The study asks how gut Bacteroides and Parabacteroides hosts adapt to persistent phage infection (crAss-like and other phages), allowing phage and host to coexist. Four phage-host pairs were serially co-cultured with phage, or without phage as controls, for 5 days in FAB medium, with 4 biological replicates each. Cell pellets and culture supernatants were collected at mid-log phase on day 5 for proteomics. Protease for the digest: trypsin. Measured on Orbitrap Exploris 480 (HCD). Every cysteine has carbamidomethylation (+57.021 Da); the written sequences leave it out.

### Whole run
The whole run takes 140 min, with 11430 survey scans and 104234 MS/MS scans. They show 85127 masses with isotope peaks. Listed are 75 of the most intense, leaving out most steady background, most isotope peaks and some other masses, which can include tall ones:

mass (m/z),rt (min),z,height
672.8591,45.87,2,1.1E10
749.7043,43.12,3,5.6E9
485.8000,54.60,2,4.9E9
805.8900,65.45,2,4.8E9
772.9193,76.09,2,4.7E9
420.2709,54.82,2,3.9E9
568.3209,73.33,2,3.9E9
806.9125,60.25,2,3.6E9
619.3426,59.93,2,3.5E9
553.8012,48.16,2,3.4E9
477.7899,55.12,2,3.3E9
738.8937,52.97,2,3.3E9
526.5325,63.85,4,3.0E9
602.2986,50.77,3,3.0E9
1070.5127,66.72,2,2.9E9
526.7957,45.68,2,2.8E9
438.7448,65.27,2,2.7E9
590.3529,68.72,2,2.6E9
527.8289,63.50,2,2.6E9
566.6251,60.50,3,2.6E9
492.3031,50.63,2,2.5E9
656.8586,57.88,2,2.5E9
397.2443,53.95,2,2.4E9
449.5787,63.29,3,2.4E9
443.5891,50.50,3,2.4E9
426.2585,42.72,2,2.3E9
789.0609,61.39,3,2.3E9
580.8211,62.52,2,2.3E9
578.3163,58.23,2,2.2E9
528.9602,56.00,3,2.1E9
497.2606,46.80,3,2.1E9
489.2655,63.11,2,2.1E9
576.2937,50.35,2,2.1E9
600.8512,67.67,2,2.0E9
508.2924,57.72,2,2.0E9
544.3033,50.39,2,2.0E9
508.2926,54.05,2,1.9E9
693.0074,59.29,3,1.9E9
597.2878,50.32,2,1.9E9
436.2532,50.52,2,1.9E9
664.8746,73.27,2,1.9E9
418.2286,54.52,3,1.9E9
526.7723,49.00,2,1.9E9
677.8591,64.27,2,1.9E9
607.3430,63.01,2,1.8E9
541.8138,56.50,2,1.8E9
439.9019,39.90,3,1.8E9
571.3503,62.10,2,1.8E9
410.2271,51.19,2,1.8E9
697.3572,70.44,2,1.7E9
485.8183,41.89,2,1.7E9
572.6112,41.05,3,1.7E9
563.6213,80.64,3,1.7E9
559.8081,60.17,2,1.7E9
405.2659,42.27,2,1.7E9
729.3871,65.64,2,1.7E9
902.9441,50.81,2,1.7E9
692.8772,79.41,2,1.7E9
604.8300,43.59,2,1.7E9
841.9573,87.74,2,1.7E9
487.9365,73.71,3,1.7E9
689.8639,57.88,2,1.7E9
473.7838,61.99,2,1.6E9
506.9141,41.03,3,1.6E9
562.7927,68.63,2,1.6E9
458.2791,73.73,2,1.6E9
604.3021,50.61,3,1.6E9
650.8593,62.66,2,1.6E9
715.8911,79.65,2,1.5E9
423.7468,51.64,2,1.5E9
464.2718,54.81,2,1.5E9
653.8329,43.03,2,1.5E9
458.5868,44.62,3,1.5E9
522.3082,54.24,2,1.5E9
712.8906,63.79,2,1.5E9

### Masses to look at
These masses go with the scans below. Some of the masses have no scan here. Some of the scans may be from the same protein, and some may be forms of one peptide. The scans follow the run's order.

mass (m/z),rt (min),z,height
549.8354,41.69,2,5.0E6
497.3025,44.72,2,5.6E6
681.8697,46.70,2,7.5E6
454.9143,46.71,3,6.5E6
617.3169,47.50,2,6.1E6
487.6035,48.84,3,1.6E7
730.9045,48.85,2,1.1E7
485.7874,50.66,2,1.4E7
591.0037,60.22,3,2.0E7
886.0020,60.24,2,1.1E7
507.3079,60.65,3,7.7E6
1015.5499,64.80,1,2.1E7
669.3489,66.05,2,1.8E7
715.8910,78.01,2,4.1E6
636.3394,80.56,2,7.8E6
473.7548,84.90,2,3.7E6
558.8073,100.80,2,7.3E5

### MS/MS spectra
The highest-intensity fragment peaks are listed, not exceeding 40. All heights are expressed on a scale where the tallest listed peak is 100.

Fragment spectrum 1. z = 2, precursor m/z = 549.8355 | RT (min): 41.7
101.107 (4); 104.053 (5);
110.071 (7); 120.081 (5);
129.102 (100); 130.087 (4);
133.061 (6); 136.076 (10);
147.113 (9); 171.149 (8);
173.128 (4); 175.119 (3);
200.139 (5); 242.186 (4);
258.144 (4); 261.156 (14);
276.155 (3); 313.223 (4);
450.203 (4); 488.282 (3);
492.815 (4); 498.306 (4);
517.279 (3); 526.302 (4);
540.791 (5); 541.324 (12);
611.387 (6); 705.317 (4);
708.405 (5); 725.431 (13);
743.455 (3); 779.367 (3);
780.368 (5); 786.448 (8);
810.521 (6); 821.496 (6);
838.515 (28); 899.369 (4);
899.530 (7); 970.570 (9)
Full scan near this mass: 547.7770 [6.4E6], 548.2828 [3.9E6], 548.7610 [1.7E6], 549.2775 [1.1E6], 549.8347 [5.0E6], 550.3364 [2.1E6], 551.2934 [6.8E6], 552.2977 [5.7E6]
Ions assigned: a1 at 101.107, y1 at 133.061, b2 at 200.139, y2 at 261.156, b3 at 313.223, y4 at 488.282, b5 at 498.306, parent-NH3^2 at 541.324, b6 at 611.387, b7-NH3 at 708.405, b7 at 725.431, y7 at 786.448, a8 at 810.521, b8 at 838.515, y8 at 899.530, y9 at 970.570
Match: KALGQLNIKN (0.99)
Source protein: Outer membrane protein TolC (tolC_3, A0A6N2XIQ9, Bacteroides intestinalis)

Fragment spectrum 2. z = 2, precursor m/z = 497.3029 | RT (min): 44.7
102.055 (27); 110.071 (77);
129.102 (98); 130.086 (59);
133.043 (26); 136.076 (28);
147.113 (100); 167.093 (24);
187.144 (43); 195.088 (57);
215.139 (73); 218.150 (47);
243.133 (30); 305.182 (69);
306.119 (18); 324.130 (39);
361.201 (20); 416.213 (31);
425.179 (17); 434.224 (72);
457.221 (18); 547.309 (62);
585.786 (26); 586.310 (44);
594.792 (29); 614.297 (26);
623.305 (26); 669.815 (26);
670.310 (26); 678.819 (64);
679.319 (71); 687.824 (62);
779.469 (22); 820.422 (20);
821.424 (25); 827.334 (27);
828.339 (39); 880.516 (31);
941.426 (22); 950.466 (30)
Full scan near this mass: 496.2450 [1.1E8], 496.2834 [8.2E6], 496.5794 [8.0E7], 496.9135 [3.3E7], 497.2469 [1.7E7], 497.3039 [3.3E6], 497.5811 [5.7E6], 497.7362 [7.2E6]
Ions assigned: y1-H2O at 129.102, y1-NH3 at 130.086, immonium Y at 136.076, y1 at 147.113, a2 at 187.144, b2 at 215.139, y6 at 779.469, y7 at 880.516
Match: LTDIYLKK (0.90)
Source protein: Outer membrane protein TolC (tolC_3, A0A6N2XIQ9, Bacteroides intestinalis)
Likely interfering peptide: IEGHTECLIESAK (3+, m/z 496.24): y2 at 218.150, b2 at 243.133, y3 at 305.182, y4 at 434.224, y5 at 547.309, y7 at 820.422, b7 at 827.334

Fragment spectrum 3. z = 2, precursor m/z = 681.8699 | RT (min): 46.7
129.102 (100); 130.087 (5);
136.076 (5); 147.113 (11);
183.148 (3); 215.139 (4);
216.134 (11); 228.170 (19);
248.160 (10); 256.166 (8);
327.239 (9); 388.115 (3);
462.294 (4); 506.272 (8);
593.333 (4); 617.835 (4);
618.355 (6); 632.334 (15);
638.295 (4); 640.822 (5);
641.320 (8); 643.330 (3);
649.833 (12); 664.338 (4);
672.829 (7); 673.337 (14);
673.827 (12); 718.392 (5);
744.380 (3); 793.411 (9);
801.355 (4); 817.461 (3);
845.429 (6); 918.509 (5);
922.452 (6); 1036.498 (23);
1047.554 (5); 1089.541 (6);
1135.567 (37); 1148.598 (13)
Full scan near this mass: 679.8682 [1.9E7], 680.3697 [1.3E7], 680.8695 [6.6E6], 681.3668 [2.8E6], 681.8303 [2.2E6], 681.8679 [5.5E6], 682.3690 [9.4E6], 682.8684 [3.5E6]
Ions assigned: y1-H2O at 129.102, y1-NH3 at 130.087, y1 at 147.113, b2 at 228.170, y2 at 248.160, b3 at 327.239, y4 at 462.294, y5 at 593.333, y11^2 at 632.334, y7 at 793.411, y8 at 922.452, y9 at 1036.498, y10 at 1135.567
Match: VKVNEAEMTLTK (0.99)
Source protein: Outer membrane protein TolC (tolC_3, A0A6N2XIQ9, Bacteroides intestinalis)
Likely interfering peptide: QEM(ox)LTTHPSFR (2+, m/z 681.83): y4 at 506.272, y5 at 643.330, y6 at 744.380, y7 at 845.429

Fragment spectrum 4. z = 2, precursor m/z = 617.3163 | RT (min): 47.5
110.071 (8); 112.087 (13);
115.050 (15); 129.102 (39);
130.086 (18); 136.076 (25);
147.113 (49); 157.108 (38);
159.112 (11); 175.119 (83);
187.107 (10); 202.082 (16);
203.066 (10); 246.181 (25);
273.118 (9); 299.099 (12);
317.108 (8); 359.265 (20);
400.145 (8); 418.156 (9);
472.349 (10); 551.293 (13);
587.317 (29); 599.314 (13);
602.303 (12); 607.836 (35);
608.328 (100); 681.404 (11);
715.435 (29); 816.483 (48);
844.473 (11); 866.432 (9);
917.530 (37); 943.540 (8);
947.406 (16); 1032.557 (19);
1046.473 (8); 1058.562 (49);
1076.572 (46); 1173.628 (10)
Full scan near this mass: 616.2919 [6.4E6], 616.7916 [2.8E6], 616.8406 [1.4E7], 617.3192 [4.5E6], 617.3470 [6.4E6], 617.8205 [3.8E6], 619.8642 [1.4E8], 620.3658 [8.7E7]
Ions assigned: b2 at 115.050, y1-H2O at 129.102, y1-NH3 at 130.086, y1 at 147.113, b3 at 202.082, y2 at 246.181, b4-H2O at 299.099, b4 at 317.108, y3 at 359.265, b5-H2O at 400.145, b5 at 418.156, y4 at 472.349, y10-H2O^2 at 551.293, y6 at 715.435, y7 at 816.483, y8 at 917.530, y9 at 1032.557
Match: GGSDTTNEIIVK (0.90)
Source protein: Streptopain (speB_3, A0A6N2VFV3, Bacteroides intestinalis)

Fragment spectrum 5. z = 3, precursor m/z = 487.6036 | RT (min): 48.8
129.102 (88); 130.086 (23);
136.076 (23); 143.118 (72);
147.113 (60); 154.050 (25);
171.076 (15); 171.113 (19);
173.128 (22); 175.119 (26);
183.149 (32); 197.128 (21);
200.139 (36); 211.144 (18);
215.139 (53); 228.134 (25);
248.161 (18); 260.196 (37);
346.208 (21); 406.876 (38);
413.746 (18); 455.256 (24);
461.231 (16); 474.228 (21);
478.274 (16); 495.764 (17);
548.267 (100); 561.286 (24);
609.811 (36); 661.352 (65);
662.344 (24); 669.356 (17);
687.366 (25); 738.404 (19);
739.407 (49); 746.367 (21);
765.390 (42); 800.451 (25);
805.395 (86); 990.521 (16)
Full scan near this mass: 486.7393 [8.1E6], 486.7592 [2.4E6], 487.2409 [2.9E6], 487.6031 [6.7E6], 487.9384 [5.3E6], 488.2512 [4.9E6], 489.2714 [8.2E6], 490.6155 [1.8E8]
Ions assigned: y1-H2O at 129.102, y1-NH3 at 130.086, y1 at 147.113, y3 at 346.208, y4 at 461.231, y5 at 548.267, y6 at 661.352, b6-H2O at 669.356, b6 at 687.366, b7 at 800.451
Match: TQKEISLLSDAQK (0.99)
Source protein: Outer membrane protein TolC (tolC_3, A0A6N2XIQ9, Bacteroides intestinalis)

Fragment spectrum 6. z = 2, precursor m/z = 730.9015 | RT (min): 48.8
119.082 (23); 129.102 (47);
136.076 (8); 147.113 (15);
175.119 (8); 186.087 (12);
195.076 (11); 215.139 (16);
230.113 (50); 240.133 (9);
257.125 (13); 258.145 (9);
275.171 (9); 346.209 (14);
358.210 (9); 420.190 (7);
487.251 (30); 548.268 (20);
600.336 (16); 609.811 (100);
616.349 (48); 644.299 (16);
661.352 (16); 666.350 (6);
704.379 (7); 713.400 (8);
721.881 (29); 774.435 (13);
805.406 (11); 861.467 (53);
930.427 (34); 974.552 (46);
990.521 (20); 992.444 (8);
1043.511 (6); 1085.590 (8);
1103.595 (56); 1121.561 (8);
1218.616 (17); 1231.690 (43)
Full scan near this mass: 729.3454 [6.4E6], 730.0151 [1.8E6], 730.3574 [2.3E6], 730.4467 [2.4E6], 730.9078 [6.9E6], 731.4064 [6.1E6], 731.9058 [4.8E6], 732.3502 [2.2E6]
Same neutral mass as scan 5, in a different charge state and at about the same time. The peaks in common include scan 5's y1, y3, y5 and y6.
Ions assigned: y1-H2O at 129.102, y1 at 147.113, b2 at 230.113, y2-NH3 at 258.145, y2 at 275.171, y3 at 346.209, b3 at 358.210, b4 at 487.251, y5 at 548.268, b5 at 600.336, y11^2 at 616.349, y6 at 661.352, y7 at 774.435, y8 at 861.467, y9 at 974.552, y10-H2O at 1085.590, y10 at 1103.595, y11 at 1231.690
Match: TQKEISLLSDAQK (0.99)
Source protein: Outer membrane protein TolC (tolC_3, A0A6N2XIQ9, Bacteroides intestinalis)

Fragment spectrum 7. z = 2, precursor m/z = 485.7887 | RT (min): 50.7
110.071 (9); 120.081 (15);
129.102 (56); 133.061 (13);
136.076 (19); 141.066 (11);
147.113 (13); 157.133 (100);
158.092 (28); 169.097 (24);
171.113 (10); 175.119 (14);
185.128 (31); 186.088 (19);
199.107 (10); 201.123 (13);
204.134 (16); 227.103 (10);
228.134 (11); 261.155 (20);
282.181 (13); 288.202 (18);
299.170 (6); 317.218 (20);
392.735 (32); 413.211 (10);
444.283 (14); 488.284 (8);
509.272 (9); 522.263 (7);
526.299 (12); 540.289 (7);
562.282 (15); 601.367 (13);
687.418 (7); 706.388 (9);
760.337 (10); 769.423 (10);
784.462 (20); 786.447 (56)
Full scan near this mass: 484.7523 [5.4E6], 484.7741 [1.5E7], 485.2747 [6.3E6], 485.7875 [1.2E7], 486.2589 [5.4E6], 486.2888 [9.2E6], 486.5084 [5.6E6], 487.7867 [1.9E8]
Compared with scan 1, this peptide measures about 128.09 Da lighter. The peaks in common include that scan's y1, y2, y4 and y7. Moved by the same mass: scan 1's b3 to 185.128 (b2 here).
Ions assigned: y1 at 133.061, a2 at 157.133, b2 at 185.128, y2 at 261.155, internal LGQ at 299.170, internal GQLN at 413.211, y4 at 488.284, y5 at 601.367, y7-NH3 at 769.423, y7 at 786.447
Match: ALGQLNIKN (0.99)
Source protein: Outer membrane protein TolC (tolC_3, A0A6N2XIQ9, Bacteroides intestinalis)

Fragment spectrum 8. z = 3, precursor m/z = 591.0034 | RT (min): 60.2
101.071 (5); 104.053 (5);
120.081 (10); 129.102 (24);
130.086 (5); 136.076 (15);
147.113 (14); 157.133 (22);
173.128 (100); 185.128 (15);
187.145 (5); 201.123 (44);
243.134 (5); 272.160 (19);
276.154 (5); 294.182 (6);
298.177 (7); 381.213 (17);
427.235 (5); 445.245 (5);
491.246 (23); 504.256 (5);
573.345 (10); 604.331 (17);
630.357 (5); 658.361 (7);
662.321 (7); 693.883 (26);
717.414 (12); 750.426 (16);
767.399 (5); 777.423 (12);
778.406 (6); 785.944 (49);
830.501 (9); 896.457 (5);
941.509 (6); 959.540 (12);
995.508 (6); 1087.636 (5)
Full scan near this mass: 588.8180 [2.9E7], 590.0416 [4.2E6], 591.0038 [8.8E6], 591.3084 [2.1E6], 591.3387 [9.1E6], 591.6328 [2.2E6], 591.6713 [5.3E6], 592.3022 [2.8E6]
Ions assigned: immonium Q at 101.071, y1-H2O at 129.102, y1-NH3 at 130.086, y1 at 147.113, internal LA-CO at 157.133, a2 at 173.128, internal LA at 185.128, b2 at 201.123, internal EL at 243.134, b3 at 272.160, y2 at 276.154, y4 at 491.246, y5 at 604.331, y11^2 at 658.361, y12^2 at 693.883, y6 at 717.414, y13^2 at 750.426, y14-NH3^2 at 777.423, y14^2 at 785.944, y7 at 830.501, b9 at 941.509, y8 at 959.540, y9 at 1087.636
Match: SLAIANNKELLISQEK (0.99)
Source protein: Outer membrane protein TolC (tolC_3, A0A6N2XIQ9, Bacteroides intestinalis)

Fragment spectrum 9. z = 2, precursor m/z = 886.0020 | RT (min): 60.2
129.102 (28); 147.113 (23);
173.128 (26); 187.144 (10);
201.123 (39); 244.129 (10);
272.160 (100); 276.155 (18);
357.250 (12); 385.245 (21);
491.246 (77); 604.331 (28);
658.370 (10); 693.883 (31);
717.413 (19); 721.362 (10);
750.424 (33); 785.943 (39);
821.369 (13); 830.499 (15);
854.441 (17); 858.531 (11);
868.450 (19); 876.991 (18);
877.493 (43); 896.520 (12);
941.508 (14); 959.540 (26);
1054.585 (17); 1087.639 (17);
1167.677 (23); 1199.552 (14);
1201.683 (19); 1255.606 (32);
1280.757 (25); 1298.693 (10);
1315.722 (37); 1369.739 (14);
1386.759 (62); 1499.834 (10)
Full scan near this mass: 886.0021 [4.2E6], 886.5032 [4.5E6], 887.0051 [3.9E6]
The same neutral mass as scan 8, in a different charge state and at about the same time. Shared peaks include scan 8's y6, y7, y8, y9, y11^2, y12^2, y13^2 and y14^2.
Ions assigned: y1-H2O at 129.102, y1 at 147.113, a2 at 173.128, b2 at 201.123, b3 at 272.160, y2 at 276.155, a4 at 357.250, b4 at 385.245, y4 at 491.246, y5 at 604.331, y11^2 at 658.370, y12^2 at 693.883, y6 at 717.413, y13^2 at 750.424, y14^2 at 785.943, y7 at 830.499, parent-H2O^2 at 876.991, parent-NH3^2 at 877.493, b9 at 941.508, y8 at 959.540, b10 at 1054.585, y9 at 1087.639, b11 at 1167.677, y10 at 1201.683, b12 at 1280.757, y11-NH3 at 1298.693, y11 at 1315.722, y12-NH3 at 1369.739, y12 at 1386.759, y13 at 1499.834
Match: SLAIANNKELLISQEK (0.99)
Source protein: Outer membrane protein TolC (tolC_3, A0A6N2XIQ9, Bacteroides intestinalis)

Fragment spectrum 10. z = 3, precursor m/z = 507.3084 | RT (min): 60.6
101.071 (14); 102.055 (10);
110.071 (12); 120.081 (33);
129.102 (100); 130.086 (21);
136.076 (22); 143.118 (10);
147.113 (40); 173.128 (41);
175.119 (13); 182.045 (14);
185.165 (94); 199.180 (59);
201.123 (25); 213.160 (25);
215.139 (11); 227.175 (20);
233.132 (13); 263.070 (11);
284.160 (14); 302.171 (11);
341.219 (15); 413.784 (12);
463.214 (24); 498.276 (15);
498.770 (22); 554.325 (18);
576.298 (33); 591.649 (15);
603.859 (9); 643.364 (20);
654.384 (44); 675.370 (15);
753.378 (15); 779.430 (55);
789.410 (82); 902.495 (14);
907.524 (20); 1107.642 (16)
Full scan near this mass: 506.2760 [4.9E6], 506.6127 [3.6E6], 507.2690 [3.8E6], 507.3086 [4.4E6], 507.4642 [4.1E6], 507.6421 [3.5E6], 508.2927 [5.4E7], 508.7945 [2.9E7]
Ions assigned: immonium F at 120.081, y1-H2O at 129.102, y1-NH3 at 130.086, y1 at 147.113, a2 at 185.165, b2 at 213.160, internal TVT-H2O at 284.160, internal TVT at 302.171, y10^2 at 554.325, y11^2 at 603.859, y12^2 at 654.384, y7 at 779.430, y8 at 907.524, y10 at 1107.642
Match: VITVTVKPTTSFVK (0.90)
Source protein: BACON domain-containing protein (BILFYP9_03882, A0A6N2WWI5, Bacteroides intestinalis)
Likely interfering peptide: IINVLGSDGK (2+, m/z 508.29): b2 at 227.175, b3 at 341.219, y5 at 463.214, y6 at 576.298, y7 at 675.370, y8 at 789.410, y9 at 902.495

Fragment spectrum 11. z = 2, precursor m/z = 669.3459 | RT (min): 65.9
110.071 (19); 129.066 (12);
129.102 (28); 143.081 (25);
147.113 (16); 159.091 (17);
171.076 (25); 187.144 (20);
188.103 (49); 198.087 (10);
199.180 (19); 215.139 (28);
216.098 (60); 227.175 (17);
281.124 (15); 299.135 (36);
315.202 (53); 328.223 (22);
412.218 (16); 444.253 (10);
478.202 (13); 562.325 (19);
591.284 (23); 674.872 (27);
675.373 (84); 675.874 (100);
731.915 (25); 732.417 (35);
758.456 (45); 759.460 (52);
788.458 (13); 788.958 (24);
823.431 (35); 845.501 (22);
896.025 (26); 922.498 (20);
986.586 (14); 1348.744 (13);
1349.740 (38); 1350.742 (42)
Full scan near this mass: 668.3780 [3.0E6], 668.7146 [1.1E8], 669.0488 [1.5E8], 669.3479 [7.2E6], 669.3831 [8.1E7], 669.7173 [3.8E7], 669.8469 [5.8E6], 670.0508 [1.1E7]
Ions assigned: b2 at 129.066, y1-H2O at 129.102, y1 at 147.113, immonium W at 159.091, y8^2 at 412.218, y8 at 823.431, y9 at 922.498
Match: GATWVTAAQTGFK (0.90)
Source protein: BACON domain-containing protein (BILFYP9_03882, A0A6N2WWI5, Bacteroides intestinalis)

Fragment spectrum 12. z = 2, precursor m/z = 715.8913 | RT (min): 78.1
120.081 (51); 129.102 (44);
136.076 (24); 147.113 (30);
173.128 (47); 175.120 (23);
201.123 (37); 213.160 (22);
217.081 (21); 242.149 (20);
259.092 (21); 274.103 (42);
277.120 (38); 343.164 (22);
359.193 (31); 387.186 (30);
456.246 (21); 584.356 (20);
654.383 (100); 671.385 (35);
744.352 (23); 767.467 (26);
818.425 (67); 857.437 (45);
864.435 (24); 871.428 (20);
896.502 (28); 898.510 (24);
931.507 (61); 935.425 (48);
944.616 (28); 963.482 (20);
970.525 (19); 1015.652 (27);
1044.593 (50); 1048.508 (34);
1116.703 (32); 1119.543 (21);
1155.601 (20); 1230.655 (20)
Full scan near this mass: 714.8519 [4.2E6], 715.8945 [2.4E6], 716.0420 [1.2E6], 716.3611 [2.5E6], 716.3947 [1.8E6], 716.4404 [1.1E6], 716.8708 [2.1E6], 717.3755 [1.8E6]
Ions assigned: y1-H2O at 129.102, y1 at 147.113, y2-NH3 at 201.123, b2 at 217.081, b3 at 274.103, a4 at 359.193, b4 at 387.186, y8 at 818.425, y9 at 931.507, y10 at 1044.593
Match: TDGIIIGVDEVTAK (0.90)
Source protein: BACON domain-containing protein (BILFYP9_03882, A0A6N2WWI5, Bacteroides intestinalis)
Likely interfering peptide: LGAAAIDAIM(ox)EGQR (2+, m/z 716.37): y1 at 175.120, b3 at 242.149, y8 at 935.425, y9 at 1048.508, y10 at 1119.543

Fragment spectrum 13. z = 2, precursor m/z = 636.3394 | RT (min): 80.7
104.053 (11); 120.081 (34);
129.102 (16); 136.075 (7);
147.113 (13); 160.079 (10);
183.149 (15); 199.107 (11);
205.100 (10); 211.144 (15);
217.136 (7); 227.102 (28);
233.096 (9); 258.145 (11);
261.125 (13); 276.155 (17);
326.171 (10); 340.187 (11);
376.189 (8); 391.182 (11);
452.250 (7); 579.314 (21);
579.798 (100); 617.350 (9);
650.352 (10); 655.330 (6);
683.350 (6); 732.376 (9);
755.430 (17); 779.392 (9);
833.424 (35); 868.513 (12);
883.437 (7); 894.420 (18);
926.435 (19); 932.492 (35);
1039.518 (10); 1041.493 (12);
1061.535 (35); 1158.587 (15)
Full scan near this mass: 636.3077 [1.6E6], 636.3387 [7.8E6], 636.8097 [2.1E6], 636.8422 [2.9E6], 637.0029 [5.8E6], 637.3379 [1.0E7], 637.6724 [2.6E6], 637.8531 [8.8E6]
Ions assigned: y1-H2O at 129.102, y1 at 147.113, a2 at 183.149, internal PE-CO at 199.107, b2 at 211.144, internal PE at 227.102, y2-H2O at 258.145, y2 at 276.155, internal PEV at 326.171, b3 at 340.187, y3 at 391.182, y10^2 at 579.798, y5 at 617.350, b6 at 655.330, y6 at 732.376, y7 at 833.424, y8 at 932.492, y9 at 1061.535, y10 at 1158.587
Match: LPEVTDLIDEK (0.99)
Source protein: ABC transporter ATP-binding protein (DWZ32_04485, A0AB37MG18, Bacteroides intestinalis)
Likely interfering peptide: TSVKEPLLFDEAPFTSK (3+, m/z 637.00): y5 at 579.314, y6 at 650.352, b7 at 755.430, y7 at 779.392, b8 at 868.513, y8 at 894.420, y9 at 1041.493

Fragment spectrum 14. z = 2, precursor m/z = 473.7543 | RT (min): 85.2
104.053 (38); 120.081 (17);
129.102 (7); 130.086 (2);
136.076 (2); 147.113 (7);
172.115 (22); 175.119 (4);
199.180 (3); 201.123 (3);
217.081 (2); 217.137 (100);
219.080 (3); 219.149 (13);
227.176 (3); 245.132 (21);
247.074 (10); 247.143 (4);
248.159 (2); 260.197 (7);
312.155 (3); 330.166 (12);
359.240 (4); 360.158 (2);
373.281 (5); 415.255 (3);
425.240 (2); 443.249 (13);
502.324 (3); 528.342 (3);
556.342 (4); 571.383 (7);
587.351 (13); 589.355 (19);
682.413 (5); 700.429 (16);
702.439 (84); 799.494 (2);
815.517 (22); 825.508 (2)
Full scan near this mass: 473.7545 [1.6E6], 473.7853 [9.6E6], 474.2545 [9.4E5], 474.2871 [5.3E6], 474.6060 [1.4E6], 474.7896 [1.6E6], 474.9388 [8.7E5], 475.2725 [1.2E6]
Ions assigned: immonium M at 104.053, y1 at 175.119, a2 at 219.080, b2 at 247.074, y3 at 359.240, b3 at 360.158, y5 at 587.351, y6 at 700.429
Match: MDILDIAR (0.45) or MDILDLAR (0.45)
Leucine and isoleucine cannot be told apart here.
Source protein: Phosphoglycerate mutase family protein (HMPREF2531_05230, A0A139KNB9, Bacteroides intestinalis)
Likely interfering peptide: MILSELLK (2+, m/z 473.79): y1 at 147.113, b2 at 245.132, y2 at 260.197, y3 at 373.281, y4 at 502.324, y5 at 589.355, y6 at 702.439

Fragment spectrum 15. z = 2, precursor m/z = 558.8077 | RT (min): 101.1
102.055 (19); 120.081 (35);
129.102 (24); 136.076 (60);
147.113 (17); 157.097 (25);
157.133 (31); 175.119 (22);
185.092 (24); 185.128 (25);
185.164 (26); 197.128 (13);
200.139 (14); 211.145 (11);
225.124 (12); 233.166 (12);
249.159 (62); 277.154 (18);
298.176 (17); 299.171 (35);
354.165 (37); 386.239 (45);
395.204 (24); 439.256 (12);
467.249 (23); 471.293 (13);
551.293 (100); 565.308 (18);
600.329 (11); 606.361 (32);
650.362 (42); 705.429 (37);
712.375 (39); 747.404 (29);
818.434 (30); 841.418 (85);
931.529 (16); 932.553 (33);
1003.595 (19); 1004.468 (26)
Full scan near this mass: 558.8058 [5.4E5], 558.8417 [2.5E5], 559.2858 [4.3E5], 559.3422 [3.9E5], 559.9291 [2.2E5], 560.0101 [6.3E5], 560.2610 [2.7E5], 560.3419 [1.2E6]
Ions assigned: immonium E at 102.055, y1-H2O at 129.102, y1 at 147.113, y2-H2O at 200.139, b3 at 299.171, y7 at 747.404, y8 at 818.434, y9 at 931.529
Match: QGLAKENTGAK (0.60) or VAQAMPSTLAK (0.10)
The evidence is split between these peptides.
Source protein: Uncharacterized protein (PDLFYP31_04053, A0A6N3HJZ3, Parabacteroides distasonis), if the peptide is right
Likely interfering peptide: IANLVAFLQK (2+, m/z 558.84): b2 at 185.128, y5 at 606.361, y6 at 705.429, y8 at 932.553, y9 at 1003.595

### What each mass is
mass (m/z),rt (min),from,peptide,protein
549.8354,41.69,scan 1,KALGQLNIKN,Outer membrane protein TolC (A0A6N2XIQ9)
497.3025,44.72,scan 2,LTDIYLKK,Outer membrane protein TolC (A0A6N2XIQ9)
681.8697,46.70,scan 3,VKVNEAEMTLTK,Outer membrane protein TolC (A0A6N2XIQ9)
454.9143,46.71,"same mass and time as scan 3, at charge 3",VKVNEAEMTLTK,Outer membrane protein TolC (A0A6N2XIQ9)
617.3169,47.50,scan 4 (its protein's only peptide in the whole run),GGSDTTNEIIVK,Streptopain (A0A6N2VFV3) (rests on one peptide)
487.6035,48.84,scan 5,TQKEISLLSDAQK,Outer membrane protein TolC (A0A6N2XIQ9)
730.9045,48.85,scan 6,TQKEISLLSDAQK,Outer membrane protein TolC (A0A6N2XIQ9)
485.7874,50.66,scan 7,ALGQLNIKN,Outer membrane protein TolC (A0A6N2XIQ9)
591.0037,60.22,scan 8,SLAIANNKELLISQEK,Outer membrane protein TolC (A0A6N2XIQ9)
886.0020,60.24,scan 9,SLAIANNKELLISQEK,Outer membrane protein TolC (A0A6N2XIQ9)
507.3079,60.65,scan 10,VITVTVKPTTSFVK,BACON domain-containing protein (A0A6N2WWI5)
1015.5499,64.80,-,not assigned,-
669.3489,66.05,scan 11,GATWVTAAQTGFK,BACON domain-containing protein (A0A6N2WWI5)
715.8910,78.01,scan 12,TDGIIIGVDEVTAK,BACON domain-containing protein (A0A6N2WWI5)
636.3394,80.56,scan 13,LPEVTDLIDEK,ABC transporter ATP-binding protein (A0AB37MG18)
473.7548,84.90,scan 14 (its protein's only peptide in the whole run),MDILDIAR (I or L uncertain),Phosphoglycerate mutase family protein (A0A139KNB9) (rests on one peptide)
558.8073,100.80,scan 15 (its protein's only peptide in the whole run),QGLAKENTGAK (uncertain),"Uncharacterized protein (A0A6N3HJZ3), if the peptide is right (rests on one peptide)"

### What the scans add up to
- Scans 1, 2, 3, 5, 6, 7, 8 and 9: 6 peptides of Outer membrane protein TolC (tolC_3, A0A6N2XIQ9, Bacteroides intestinalis). These scans cover residues 30-45, 73-85, 249-260 and 479-495 of its 495 residues.
- Scans 10, 11 and 12: 3 peptides of BACON domain-containing protein (BILFYP9_03882, A0A6N2WWI5, Bacteroides intestinalis). These scans cover residues 88-101 and 219-245 of its 328 residues.